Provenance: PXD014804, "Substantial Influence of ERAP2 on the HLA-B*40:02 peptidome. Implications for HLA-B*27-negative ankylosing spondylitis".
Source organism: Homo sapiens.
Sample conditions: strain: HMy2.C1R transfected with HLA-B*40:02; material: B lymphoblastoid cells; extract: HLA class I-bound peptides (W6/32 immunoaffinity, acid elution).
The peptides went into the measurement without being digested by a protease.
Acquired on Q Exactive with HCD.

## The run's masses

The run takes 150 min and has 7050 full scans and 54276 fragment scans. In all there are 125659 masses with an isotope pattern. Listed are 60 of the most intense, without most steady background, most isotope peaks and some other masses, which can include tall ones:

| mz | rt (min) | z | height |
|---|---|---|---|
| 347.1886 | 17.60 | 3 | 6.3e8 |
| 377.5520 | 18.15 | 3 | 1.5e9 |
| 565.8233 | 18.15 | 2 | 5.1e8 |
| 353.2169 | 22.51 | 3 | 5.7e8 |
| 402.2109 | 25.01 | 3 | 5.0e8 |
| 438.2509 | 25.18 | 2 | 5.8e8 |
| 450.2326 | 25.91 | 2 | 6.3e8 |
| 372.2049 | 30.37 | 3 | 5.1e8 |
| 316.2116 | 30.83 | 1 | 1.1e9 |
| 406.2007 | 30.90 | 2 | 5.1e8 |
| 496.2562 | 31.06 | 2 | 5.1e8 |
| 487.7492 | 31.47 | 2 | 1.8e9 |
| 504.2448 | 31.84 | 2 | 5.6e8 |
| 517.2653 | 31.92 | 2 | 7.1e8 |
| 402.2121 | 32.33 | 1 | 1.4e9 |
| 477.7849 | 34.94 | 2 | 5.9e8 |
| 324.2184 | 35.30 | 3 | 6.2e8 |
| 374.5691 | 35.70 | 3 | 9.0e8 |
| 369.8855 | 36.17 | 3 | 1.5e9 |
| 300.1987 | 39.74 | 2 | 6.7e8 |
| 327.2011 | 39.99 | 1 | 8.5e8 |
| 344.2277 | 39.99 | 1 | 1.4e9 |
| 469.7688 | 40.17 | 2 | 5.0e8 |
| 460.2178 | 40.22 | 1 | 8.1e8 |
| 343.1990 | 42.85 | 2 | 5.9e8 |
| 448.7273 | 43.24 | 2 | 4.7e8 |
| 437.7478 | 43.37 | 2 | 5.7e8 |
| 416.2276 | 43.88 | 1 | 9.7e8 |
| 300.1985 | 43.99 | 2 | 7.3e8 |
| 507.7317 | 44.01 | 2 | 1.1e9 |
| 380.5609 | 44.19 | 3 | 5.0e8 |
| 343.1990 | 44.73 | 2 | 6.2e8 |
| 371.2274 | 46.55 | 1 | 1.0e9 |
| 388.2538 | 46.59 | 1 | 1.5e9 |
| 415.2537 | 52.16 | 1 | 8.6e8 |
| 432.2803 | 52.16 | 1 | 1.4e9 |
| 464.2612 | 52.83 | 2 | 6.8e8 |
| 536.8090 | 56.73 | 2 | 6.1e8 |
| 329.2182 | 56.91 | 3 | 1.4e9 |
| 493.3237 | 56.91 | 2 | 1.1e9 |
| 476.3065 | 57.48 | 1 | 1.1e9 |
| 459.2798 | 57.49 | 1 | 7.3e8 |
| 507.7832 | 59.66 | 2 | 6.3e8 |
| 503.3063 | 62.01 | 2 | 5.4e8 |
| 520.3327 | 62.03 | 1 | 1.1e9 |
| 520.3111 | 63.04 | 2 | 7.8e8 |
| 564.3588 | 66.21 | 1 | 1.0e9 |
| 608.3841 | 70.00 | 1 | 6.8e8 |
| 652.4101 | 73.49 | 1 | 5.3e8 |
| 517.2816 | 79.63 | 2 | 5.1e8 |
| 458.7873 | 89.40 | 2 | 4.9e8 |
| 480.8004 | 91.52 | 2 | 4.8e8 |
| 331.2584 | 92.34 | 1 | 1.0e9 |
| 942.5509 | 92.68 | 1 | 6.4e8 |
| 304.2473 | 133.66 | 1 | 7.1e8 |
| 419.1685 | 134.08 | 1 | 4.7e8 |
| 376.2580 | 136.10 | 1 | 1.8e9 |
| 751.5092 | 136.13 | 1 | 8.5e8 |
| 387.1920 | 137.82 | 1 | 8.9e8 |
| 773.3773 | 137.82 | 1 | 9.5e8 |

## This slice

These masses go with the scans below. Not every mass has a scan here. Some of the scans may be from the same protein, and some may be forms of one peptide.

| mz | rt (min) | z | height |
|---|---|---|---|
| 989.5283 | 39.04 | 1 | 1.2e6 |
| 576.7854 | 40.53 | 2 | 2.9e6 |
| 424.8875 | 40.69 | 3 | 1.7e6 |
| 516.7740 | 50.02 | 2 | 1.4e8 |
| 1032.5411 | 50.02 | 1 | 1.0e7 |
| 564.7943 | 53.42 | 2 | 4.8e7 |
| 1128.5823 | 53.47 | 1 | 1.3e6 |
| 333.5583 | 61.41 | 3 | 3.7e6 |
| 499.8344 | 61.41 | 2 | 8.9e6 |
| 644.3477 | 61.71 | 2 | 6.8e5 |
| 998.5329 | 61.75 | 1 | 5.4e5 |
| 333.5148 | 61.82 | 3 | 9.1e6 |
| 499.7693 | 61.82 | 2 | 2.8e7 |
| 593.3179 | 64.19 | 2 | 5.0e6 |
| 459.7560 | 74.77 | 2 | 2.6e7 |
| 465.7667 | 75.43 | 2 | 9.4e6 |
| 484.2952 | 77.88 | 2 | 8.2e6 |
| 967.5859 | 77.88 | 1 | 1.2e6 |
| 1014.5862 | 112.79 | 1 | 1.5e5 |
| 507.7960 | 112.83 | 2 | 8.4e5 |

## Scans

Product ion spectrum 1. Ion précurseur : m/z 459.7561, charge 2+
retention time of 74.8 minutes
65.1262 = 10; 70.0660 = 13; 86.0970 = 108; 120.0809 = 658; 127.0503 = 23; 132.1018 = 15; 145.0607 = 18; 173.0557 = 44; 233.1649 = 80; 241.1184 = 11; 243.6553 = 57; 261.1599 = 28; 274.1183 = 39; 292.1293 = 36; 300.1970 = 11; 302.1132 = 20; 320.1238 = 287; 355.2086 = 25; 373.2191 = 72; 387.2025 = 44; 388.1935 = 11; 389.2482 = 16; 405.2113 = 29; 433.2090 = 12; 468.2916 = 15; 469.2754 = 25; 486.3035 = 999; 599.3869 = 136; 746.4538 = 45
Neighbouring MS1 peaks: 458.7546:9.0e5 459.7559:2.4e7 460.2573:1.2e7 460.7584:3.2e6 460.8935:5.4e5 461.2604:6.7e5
Peak labels: 132.1018 y1 +L, 389.2482 y3 +TR, 486.3035 y4 +P, 243.6553 y4(2+), 599.3869 y5 +L, 300.1970 y5(2+), 746.4538 y6 +F, 173.0557 b2 +GD, 320.1238 b3 +F, 433.2090 b4 +L, 468.2916 y4-18, 469.2754 y4-17, 302.1132 b3-18, 145.0607 a2, 292.1293 a3, 405.2113 a4, 233.1649 internal FL-28, 261.1599 internal FL, 355.2086 internal PTR, 70.0660 immonium P, 86.0970 immonium L/I, 120.0809 immonium F
Best match: GDFLPTRL (confidence 99%)
Source protein: Putative PIP5K1A and PSMD4-like protein (PIPSL, A2A3N6) (or a close relative)

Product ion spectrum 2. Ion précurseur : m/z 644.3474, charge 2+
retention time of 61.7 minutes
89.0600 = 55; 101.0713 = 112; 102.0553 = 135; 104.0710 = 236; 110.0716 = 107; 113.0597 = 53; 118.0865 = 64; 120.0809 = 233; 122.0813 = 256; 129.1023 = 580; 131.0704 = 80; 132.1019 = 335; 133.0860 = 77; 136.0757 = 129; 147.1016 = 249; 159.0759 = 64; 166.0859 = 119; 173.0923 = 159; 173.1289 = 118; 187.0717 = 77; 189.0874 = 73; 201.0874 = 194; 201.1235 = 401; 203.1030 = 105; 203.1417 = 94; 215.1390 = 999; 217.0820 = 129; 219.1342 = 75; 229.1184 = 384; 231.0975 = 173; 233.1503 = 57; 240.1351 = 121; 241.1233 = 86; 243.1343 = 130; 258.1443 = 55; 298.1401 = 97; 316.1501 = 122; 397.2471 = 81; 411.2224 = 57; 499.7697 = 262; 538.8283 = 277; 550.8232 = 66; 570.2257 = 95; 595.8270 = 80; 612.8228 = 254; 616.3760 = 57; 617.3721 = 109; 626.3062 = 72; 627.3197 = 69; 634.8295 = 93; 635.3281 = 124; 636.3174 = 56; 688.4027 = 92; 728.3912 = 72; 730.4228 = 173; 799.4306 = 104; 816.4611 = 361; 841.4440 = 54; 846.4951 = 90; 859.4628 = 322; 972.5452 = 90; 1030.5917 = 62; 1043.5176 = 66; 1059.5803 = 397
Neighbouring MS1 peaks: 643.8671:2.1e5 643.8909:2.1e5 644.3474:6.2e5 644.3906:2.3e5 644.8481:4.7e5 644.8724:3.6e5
Peak labels: 132.1019 y1 +L, 616.3760 y5, 730.4228 y6 +N, 859.4628 y7 +E, 972.5452 y8 +I, 1059.5803 y9 +S, 229.1184 b2 +VE, 316.1501 b3 +S, 1043.5176 b9, 298.1401 b3-18, 411.2224 b4-18, 201.1235 a2, 101.0713 immonium Q, 102.0553 immonium E
Best match: VESIENSRQLL (confidence 99%)
Source protein: Sideroflexin-4 (SFXN4, Q6P4A7)

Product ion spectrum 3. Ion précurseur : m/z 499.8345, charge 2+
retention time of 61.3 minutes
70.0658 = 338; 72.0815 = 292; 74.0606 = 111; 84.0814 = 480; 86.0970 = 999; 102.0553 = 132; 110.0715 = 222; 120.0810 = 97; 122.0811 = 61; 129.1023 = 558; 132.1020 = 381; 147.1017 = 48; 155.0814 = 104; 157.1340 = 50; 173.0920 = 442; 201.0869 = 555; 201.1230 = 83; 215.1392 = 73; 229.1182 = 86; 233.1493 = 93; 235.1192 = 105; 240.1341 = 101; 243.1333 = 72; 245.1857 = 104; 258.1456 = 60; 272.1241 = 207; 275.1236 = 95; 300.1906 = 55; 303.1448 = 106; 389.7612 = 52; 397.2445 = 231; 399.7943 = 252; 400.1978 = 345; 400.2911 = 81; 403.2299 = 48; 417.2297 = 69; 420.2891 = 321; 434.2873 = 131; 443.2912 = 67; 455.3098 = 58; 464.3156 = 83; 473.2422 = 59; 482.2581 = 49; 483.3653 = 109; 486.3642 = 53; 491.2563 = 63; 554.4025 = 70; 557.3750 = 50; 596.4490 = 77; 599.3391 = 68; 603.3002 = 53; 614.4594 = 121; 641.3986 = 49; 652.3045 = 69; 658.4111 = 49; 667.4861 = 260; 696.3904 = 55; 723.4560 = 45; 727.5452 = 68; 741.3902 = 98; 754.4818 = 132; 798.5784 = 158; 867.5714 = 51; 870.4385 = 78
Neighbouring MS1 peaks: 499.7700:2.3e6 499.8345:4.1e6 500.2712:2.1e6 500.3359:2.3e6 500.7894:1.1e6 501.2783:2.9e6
Peak labels: 132.1020 y1 +L, 245.1857 y2 +I, 486.3642 y4 +KL, 614.4594 y5 +K, 727.5452 y6 +L, 798.5784 y7 +A, 399.7943 y7(2+), 464.3156 y8(2+) +E, 201.0869 b2 +AE, 272.1241 b3 +A, 641.3986 b6 +LKK, 754.4818 b7 +L, 867.5714 b8 +I, 434.2873 b8(2+), 455.3098 y8-18(2+), 173.0920 a2, 483.3653 internal LKKL, 84.0814 immonium K-17, 86.0970 immonium L/I, 102.0553 immonium E
Best match: AEALKKLIL (confidence 99%)
Source protein: DNA replication licensing factor MCM4 (MCM4, P33991)
Looks chimeric with: KELEVPHF [z=2] - 258.1456 b2, 303.1448 y2, 400.1978 y3, 599.3391 b5, 696.3904 b6, 741.3902 y6, 870.4385 y7

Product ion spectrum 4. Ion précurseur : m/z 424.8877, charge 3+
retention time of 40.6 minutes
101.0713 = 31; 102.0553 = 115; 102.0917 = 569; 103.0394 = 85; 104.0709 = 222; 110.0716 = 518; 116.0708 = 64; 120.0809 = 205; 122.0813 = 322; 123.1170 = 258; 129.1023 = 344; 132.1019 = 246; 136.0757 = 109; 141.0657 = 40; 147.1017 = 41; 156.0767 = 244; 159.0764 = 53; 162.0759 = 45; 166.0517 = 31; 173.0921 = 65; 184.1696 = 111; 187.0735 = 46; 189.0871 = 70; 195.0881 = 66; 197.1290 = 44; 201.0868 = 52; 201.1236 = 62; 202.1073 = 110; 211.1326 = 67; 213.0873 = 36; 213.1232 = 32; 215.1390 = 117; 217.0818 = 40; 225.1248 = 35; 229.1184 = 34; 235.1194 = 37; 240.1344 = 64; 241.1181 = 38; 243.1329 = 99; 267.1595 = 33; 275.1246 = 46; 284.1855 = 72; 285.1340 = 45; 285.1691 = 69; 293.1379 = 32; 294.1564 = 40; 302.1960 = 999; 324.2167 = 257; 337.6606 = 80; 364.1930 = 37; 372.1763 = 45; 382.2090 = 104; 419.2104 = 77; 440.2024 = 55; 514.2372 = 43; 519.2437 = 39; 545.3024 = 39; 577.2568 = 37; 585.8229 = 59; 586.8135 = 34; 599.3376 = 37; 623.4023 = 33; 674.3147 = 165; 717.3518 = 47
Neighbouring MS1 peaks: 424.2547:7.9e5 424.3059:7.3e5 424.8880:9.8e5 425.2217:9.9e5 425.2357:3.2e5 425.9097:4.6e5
Peak labels: 156.0767 y1 +H, 293.1379 y2 +H, 440.2024 y3 +F, 577.2568 y4 +H, 674.3147 y5 +P, 337.6606 y5(2+), 599.3376 b5, 275.1246 y2-18, 240.1344 b2-18, 241.1181 b2-17, 419.2104 precursor-17(3+), 372.1763 internal ELE, 519.2437 internal PHFH, 102.0553 immonium E, 110.0716 immonium H, 120.0809 immonium F
Best match: KELEVPHFHH (confidence 99%)
Source protein: Programmed cell death protein 4 (PDCD4, Q53EL6)

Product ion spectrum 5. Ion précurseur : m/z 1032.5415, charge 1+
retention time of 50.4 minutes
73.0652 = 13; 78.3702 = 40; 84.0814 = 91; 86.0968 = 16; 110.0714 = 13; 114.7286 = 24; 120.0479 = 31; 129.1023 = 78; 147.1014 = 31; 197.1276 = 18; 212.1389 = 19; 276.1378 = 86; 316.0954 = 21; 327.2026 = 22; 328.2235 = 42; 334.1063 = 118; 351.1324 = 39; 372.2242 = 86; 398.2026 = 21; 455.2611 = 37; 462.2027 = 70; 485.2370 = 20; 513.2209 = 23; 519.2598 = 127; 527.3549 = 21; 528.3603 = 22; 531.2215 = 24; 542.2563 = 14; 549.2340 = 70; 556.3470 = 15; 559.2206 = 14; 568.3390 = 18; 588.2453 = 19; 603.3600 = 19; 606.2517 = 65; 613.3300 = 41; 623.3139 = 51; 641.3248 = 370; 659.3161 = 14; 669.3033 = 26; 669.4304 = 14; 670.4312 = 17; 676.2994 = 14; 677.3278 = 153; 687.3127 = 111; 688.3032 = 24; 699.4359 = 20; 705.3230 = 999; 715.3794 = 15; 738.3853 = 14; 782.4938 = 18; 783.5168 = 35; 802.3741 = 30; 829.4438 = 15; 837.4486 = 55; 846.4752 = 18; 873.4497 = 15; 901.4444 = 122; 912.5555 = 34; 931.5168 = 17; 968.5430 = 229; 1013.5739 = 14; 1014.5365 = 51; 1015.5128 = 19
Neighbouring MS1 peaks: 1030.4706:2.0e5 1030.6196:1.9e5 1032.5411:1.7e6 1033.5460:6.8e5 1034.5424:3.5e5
Peak labels: 328.2235 y3 +PVL, 699.4359 y7, 846.4752 y8 +M(+15.99), 334.1063 b3 +GEM(+15.99), 462.2027 b4 +K, 549.2340 b5 +S, 606.2517 b6 +G, 705.3230 b7 +V, 802.3741 b8 +P, 901.4444 b9 +V, 829.4438 y8-17, 398.2026 b4-64, 485.2370 b5-64, 531.2215 b5-18, 542.2563 b6-64, 588.2453 b6-18, 641.3248 b7-64, 687.3127 b7-18, 688.3032 b7-17, 837.4486 b9-64, 677.3278 a7, 873.4497 a9, 968.5430 precursor-64, 1014.5365 precursor-18, 1015.5128 precursor-17, 197.1276 internal VP, 276.1378 internal M(+15.99)K, 372.2242 internal KSGV, 84.0814 immonium K-17, 86.0968 immonium L/I
Best match: GEM(+15.99)KSGVPVL (confidence 99%)
Source protein: Programmed cell death protein 4 (PDCD4, Q53EL6)

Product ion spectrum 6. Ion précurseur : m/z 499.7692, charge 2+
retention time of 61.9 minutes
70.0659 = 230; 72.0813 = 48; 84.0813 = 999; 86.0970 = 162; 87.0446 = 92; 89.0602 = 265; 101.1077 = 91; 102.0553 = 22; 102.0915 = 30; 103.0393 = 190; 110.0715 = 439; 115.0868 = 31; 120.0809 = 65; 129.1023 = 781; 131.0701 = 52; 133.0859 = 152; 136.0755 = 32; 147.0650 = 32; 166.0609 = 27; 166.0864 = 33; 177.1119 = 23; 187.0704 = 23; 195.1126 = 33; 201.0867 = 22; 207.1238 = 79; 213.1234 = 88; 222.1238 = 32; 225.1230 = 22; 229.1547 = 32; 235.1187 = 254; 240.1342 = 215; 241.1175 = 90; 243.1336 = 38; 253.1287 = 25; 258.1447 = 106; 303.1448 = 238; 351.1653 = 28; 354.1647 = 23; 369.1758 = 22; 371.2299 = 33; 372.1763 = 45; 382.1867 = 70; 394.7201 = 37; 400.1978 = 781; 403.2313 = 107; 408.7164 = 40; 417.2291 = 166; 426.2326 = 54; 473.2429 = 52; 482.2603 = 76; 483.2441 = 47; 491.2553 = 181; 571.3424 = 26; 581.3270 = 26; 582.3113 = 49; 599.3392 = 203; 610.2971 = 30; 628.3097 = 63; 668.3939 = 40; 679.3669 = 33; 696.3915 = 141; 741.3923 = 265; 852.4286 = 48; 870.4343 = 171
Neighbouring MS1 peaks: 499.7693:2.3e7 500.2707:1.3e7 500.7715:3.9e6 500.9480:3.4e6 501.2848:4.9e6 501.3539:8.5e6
Against scan 4, the neutral mass is about 274.12 Da lighter. The peaks in common include scan 4's b5. Shifted by that mass: that scan's y3 to 166.0864 (y1 here), y4 to 303.1448 (y2 here), y5 to 400.1978 (y3 here).
Peak labels: 166.0864 y1 +F, 303.1448 y2 +H, 400.1978 y3 +P, 628.3097 y5 +EV, 741.3923 y6 +L, 870.4343 y7 +E, 258.1447 b2 +KE, 371.2299 b3 +L, 599.3392 b5 +EV, 696.3915 b6 +P, 417.2291 b7(2+) +H, 382.1867 y3-18, 610.2971 y5-18, 852.4286 y7-18, 240.1342 b2-18, 241.1175 b2-17, 482.2603 b4-18, 483.2441 b4-17, 581.3270 b5-18, 582.3113 b5-17, 679.3669 b6-17, 408.7164 b7-17(2+), 101.1077 a1, 571.3424 a5, 668.3939 a6, 491.2553 precursor-17(2+), 207.1238 internal PH-28, 225.1230 internal EL-18, 235.1187 internal PH, 243.1336 internal EL, 354.1647 internal ELE-18, 372.1763 internal ELE, 70.0659 immonium P, 72.0813 immonium V, 84.0813 immonium K-17, 86.0970 immonium L/I, 102.0553 immonium E, 110.0715 immonium H, 120.0809 immonium F
Best match: KELEVPHF (confidence 99%)
Source protein: Programmed cell death protein 4 (PDCD4, Q53EL6)

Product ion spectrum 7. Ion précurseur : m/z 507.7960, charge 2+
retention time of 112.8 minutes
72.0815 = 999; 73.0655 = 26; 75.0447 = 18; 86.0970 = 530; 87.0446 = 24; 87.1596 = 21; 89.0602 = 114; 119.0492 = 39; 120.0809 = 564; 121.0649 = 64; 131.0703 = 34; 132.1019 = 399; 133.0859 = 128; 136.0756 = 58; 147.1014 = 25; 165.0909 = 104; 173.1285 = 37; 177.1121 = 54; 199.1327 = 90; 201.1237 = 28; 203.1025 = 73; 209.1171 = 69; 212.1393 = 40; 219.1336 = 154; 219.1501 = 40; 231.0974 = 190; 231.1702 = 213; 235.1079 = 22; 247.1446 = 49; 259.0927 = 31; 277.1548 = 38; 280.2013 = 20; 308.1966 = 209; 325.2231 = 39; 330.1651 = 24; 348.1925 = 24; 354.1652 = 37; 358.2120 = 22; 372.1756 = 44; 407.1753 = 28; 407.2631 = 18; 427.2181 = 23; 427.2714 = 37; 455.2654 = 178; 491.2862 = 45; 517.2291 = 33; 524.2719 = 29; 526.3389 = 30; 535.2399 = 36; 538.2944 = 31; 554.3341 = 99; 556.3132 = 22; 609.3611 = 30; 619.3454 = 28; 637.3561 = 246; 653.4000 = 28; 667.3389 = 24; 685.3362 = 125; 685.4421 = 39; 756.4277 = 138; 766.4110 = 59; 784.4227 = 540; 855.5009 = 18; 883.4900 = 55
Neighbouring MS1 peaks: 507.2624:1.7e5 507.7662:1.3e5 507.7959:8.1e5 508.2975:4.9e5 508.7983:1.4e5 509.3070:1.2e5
Peak labels: 132.1019 y1 +I, 231.1702 y2 +V, 231.0974 b2 +TE, 330.1651 b3 +V, 427.2181 b4 +P, 524.2719 b5 +P, 637.3561 b6 +L, 784.4227 b7 +F, 883.4900 b8 +V, 619.3454 b6-18, 766.4110 b7-18, 203.1025 a2, 609.3611 a6, 756.4277 a7, 855.5009 a8, 219.1501 internal FV-28, 247.1446 internal FV, 308.1966 internal PPL, 358.2120 internal PLF, 407.2631 internal VPPL, 455.2654 internal PPLF, 554.3341 internal PPLFV, 72.0815 immonium V, 86.0970 immonium L/I, 120.0809 immonium F
Best match: TEVPPLFVI (confidence 99%)
Source protein: AP-3 complex subunit mu-1 (AP3M1, Q9Y2T2) (or a close relative)

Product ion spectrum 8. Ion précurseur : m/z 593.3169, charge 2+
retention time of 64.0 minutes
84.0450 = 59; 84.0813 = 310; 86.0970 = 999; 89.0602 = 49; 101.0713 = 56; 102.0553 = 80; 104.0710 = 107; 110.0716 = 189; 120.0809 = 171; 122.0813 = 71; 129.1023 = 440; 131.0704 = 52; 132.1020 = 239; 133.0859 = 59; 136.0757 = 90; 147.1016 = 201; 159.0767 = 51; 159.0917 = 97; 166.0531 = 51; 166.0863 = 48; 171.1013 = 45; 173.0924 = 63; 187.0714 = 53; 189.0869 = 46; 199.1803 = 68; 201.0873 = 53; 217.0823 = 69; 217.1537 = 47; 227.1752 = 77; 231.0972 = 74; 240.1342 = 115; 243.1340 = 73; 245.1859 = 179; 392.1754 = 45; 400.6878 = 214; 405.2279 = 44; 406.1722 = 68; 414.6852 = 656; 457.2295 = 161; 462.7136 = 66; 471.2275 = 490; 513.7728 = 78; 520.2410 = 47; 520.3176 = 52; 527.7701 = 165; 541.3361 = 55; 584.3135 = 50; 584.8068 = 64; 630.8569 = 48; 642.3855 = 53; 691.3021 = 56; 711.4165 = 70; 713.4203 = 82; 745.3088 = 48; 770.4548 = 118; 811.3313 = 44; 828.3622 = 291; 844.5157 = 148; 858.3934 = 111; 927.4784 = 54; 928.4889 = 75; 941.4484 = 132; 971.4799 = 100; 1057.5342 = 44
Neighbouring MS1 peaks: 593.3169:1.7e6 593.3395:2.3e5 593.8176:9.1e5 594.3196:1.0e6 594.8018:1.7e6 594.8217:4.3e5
Peak labels: 132.1020 y1 +L, 245.1859 y2 +L, 928.4889 y8, 1057.5342 y9 +E, 520.2410 b4, 691.3021 b6 +NG, 828.3622 b7 +H, 414.6852 b7(2+), 941.4484 b8 +L, 471.2275 b8(2+), 527.7701 b9(2+) +L, 227.1752 y2-18, 240.1342 b2-18, 811.3313 b7-17, 406.1722 b7-17(2+), 462.7136 b8-17(2+), 584.3135 precursor-18(2+), 584.8068 precursor-17(2+), 84.0450 immonium E-18, 84.0813 immonium K-17, 86.0970 immonium L/I, 102.0553 immonium E, 110.0716 immonium H, 120.0809 immonium F
Best match: KEFDNGHLLL (confidence 99%)
Source protein: E3 SUMO-protein ligase ZNF451 (ZNF451, Q9Y4E5)

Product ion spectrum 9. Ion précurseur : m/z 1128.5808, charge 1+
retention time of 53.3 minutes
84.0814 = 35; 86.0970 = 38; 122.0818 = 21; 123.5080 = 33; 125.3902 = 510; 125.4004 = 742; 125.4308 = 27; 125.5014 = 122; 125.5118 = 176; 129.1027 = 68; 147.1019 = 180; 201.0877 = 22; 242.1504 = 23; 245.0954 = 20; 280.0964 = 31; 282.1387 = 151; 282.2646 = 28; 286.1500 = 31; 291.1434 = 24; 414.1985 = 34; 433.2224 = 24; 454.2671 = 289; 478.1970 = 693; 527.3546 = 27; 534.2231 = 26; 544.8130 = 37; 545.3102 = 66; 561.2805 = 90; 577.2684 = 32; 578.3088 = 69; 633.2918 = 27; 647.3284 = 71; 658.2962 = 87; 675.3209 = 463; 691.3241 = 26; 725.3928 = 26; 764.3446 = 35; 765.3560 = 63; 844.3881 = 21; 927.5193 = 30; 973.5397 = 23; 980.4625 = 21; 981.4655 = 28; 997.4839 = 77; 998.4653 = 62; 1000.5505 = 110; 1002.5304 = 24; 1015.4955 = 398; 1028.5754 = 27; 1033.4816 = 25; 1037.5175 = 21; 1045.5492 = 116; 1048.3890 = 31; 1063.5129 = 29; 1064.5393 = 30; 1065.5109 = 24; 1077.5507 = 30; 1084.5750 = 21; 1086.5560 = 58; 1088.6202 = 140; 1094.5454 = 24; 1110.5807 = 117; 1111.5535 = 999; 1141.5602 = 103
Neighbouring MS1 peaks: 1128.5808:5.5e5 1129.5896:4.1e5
Peak labels: 454.2671 y4, 286.1500 b2 +RE, 433.2224 b3 +F, 561.2805 b4 +Q, 675.3209 b5 +N, 997.4839 b8 +PPQ, 242.1504 y2-18, 658.2962 b5-17, 980.4625 b8-17, 647.3284 a5, 1110.5807 precursor-18, 1111.5535 precursor-17, 86.0970 immonium L/I
Best match: REFQNPPQL (confidence 99%)
Source protein: Autophagy-related protein 13 (ATG13, O75143)

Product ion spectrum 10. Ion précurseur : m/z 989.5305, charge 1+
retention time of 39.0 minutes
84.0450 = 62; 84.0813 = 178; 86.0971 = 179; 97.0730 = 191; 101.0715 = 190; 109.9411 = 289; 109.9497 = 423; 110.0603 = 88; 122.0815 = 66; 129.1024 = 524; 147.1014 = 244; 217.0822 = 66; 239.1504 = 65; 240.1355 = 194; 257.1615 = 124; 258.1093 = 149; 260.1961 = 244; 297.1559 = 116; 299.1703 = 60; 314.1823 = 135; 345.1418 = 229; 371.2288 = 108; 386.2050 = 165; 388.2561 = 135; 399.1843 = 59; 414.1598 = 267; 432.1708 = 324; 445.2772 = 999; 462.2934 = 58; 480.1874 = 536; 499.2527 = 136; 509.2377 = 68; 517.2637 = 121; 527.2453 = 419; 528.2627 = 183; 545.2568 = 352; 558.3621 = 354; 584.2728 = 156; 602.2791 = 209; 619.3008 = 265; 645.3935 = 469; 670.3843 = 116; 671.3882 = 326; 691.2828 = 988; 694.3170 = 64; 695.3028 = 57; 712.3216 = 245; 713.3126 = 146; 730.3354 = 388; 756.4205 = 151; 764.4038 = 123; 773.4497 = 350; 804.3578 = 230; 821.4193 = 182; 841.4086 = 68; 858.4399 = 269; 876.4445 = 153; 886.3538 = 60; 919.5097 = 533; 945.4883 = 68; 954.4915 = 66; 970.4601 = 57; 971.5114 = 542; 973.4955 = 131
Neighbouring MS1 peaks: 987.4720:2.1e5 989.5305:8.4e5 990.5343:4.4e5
Peak labels: 260.1961 y2 +KL, 388.2561 y3 +Q, 445.2772 y4 +G, 558.3621 y5 +L, 645.3935 y6 +S, 773.4497 y7 +Q, 217.0822 b2 +SE, 345.1418 b3 +Q, 432.1708 b4 +S, 545.2568 b5 +L, 602.2791 b6 +G, 730.3354 b7 +Q, 858.4399 b8 +K, 756.4205 y7-17, 414.1598 b4-18, 527.2453 b5-18, 584.2728 b6-18, 712.3216 b7-18, 713.3126 b7-17, 841.4086 b8-17, 517.2637 a5, 971.5114 precursor-18, 257.1615 internal QK, 258.1093 internal EQ, 299.1703 internal LGQ, 314.1823 internal GQK, 386.2050 internal QSLG, 84.0450 immonium E-18, 84.0813 immonium K-17, 86.0971 immonium L/I, 101.0715 immonium Q
Best match: SEQSLGQKL (confidence 99%)
Source protein: DNA replication licensing factor MCM4 (MCM4, P33991)

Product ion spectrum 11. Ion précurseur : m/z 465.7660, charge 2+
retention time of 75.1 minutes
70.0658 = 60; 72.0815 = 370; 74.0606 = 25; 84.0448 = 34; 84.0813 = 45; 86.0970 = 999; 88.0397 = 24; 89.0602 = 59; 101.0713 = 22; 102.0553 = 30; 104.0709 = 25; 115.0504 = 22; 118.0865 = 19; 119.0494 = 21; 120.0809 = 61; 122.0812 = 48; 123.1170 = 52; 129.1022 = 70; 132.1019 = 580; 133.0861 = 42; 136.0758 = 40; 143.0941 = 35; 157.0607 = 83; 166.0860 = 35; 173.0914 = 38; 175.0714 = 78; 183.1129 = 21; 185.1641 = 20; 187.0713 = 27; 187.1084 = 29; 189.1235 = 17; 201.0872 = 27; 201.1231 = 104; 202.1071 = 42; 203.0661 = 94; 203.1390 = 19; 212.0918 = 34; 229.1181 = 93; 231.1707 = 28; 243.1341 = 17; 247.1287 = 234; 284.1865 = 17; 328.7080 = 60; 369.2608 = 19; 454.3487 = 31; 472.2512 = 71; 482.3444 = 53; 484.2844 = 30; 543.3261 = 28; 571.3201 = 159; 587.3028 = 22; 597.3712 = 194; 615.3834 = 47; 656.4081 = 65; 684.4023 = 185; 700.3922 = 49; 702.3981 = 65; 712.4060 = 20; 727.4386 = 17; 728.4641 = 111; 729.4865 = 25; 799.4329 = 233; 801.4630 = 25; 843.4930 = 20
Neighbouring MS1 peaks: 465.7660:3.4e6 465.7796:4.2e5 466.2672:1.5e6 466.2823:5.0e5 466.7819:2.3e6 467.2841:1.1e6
Peak labels: 132.1019 y1 +I, 247.1287 y2 +D, 615.3834 y5 +RVL, 843.4930 y7 +ID, 201.1231 b2 +SI, 472.2512 b4 +DR, 571.3201 b5 +V, 684.4023 b6 +L, 799.4329 b7 +D, 229.1181 y2-18, 597.3712 y5-18, 183.1129 b2-18, 543.3261 a5, 656.4081 a6, 369.2608 internal RVL, 484.2844 internal IDRV, 72.0815 immonium V, 86.0970 immonium L/I, 88.0397 immonium D
Best match: SIDRVLDI (confidence 55%) / SDLRVIDL (confidence 35%)
More than one peptide fits the precursor and some of the fragments.

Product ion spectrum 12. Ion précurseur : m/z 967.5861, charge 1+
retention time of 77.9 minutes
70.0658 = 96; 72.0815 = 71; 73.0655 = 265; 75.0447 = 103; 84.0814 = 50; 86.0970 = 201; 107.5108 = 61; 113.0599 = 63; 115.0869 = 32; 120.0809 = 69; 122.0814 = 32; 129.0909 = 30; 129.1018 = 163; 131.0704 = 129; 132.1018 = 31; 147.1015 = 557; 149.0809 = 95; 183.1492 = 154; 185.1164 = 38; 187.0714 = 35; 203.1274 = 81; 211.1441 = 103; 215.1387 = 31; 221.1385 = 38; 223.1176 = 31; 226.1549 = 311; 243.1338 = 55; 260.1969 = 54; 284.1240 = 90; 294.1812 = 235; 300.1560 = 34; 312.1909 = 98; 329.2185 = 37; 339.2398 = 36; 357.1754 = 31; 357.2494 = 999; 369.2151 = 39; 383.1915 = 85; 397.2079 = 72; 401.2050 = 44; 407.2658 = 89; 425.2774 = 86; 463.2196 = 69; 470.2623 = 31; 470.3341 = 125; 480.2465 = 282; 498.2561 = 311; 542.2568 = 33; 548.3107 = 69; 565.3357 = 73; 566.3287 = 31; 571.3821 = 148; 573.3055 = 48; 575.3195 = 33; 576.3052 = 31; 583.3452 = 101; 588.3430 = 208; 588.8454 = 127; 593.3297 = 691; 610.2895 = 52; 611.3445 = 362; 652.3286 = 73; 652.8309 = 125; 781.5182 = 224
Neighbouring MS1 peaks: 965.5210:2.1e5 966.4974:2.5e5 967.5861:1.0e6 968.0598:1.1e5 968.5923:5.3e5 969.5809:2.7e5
Peak labels: 132.1018 y1 +L, 260.1969 y2 +K, 357.2494 y3 +P, 470.3341 y4 +I, 571.3821 y5 +T, 781.5182 y7 +PI, 187.0714 b2 +GE, 284.1240 b3 +P, 397.2079 b4 +I, 498.2561 b5 +T, 611.3445 b6 +I, 339.2398 y3-18, 480.2465 b5-18, 593.3297 b6-18, 369.2151 a4, 470.2623 a5, 583.3452 a6, 183.1492 internal PI-28, 211.1441 internal PI, 215.1387 internal IT, 226.1549 internal PK, 294.1812 internal PIT-18, 312.1909 internal PIT, 425.2774 internal PITI, 70.0658 immonium P, 84.0814 immonium K-17, 86.0970 immonium L/I
Best match: GEPITIPKL (confidence 99%)
Source protein: Diacylglycerol O-acyltransferase 2 (DGAT2, Q96PD7)

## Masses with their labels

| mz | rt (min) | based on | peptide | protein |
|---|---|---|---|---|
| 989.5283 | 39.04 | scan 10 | SEQSLGQKL | MCM4 |
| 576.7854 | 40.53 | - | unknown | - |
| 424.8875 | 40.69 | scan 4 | KELEVPHFHH | PDCD4 |
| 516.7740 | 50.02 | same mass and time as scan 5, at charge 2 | GEM(+15.99)KSGVPVL | PDCD4 |
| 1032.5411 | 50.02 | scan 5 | GEM(+15.99)KSGVPVL | PDCD4 |
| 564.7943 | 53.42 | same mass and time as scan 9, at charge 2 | REFQNPPQL | ATG13 |
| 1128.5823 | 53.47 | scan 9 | REFQNPPQL | ATG13 |
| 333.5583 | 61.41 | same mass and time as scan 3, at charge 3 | AEALKKLIL | MCM4 |
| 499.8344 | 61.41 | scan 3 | AEALKKLIL | MCM4 |
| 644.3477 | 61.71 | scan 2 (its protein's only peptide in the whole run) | VESIENSRQLL | SFXN4 (rests on one peptide) |
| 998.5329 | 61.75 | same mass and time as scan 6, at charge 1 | KELEVPHF | PDCD4 |
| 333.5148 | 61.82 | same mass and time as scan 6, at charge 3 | KELEVPHF | PDCD4 |
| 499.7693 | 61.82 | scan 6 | KELEVPHF | PDCD4 |
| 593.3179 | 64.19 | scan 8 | KEFDNGHLLL | ZNF451 |
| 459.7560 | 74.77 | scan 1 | GDFLPTRL | PIPSL (or a close relative) |
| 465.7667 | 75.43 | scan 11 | SIDRVLDI (uncertain) | - |
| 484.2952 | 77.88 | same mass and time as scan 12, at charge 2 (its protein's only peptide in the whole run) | GEPITIPKL | DGAT2 (rests on one peptide) |
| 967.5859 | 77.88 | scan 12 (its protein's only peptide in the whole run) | GEPITIPKL | DGAT2 (rests on one peptide) |
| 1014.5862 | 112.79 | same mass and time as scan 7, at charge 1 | TEVPPLFVI | AP3M1 (or a close relative) |
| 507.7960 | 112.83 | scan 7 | TEVPPLFVI | AP3M1 (or a close relative) |

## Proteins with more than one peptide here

- Scans 3 and 10: 2 peptides of DNA replication licensing factor MCM4 (MCM4, P33991). These scans cover residues 142-150 and 802-810 of its 863 residues.
- Scans 4, 5 and 6: 3 peptides of Programmed cell death protein 4 (PDCD4, Q53EL6). These scans cover residues 194-203 and 352-361 of its 469 residues.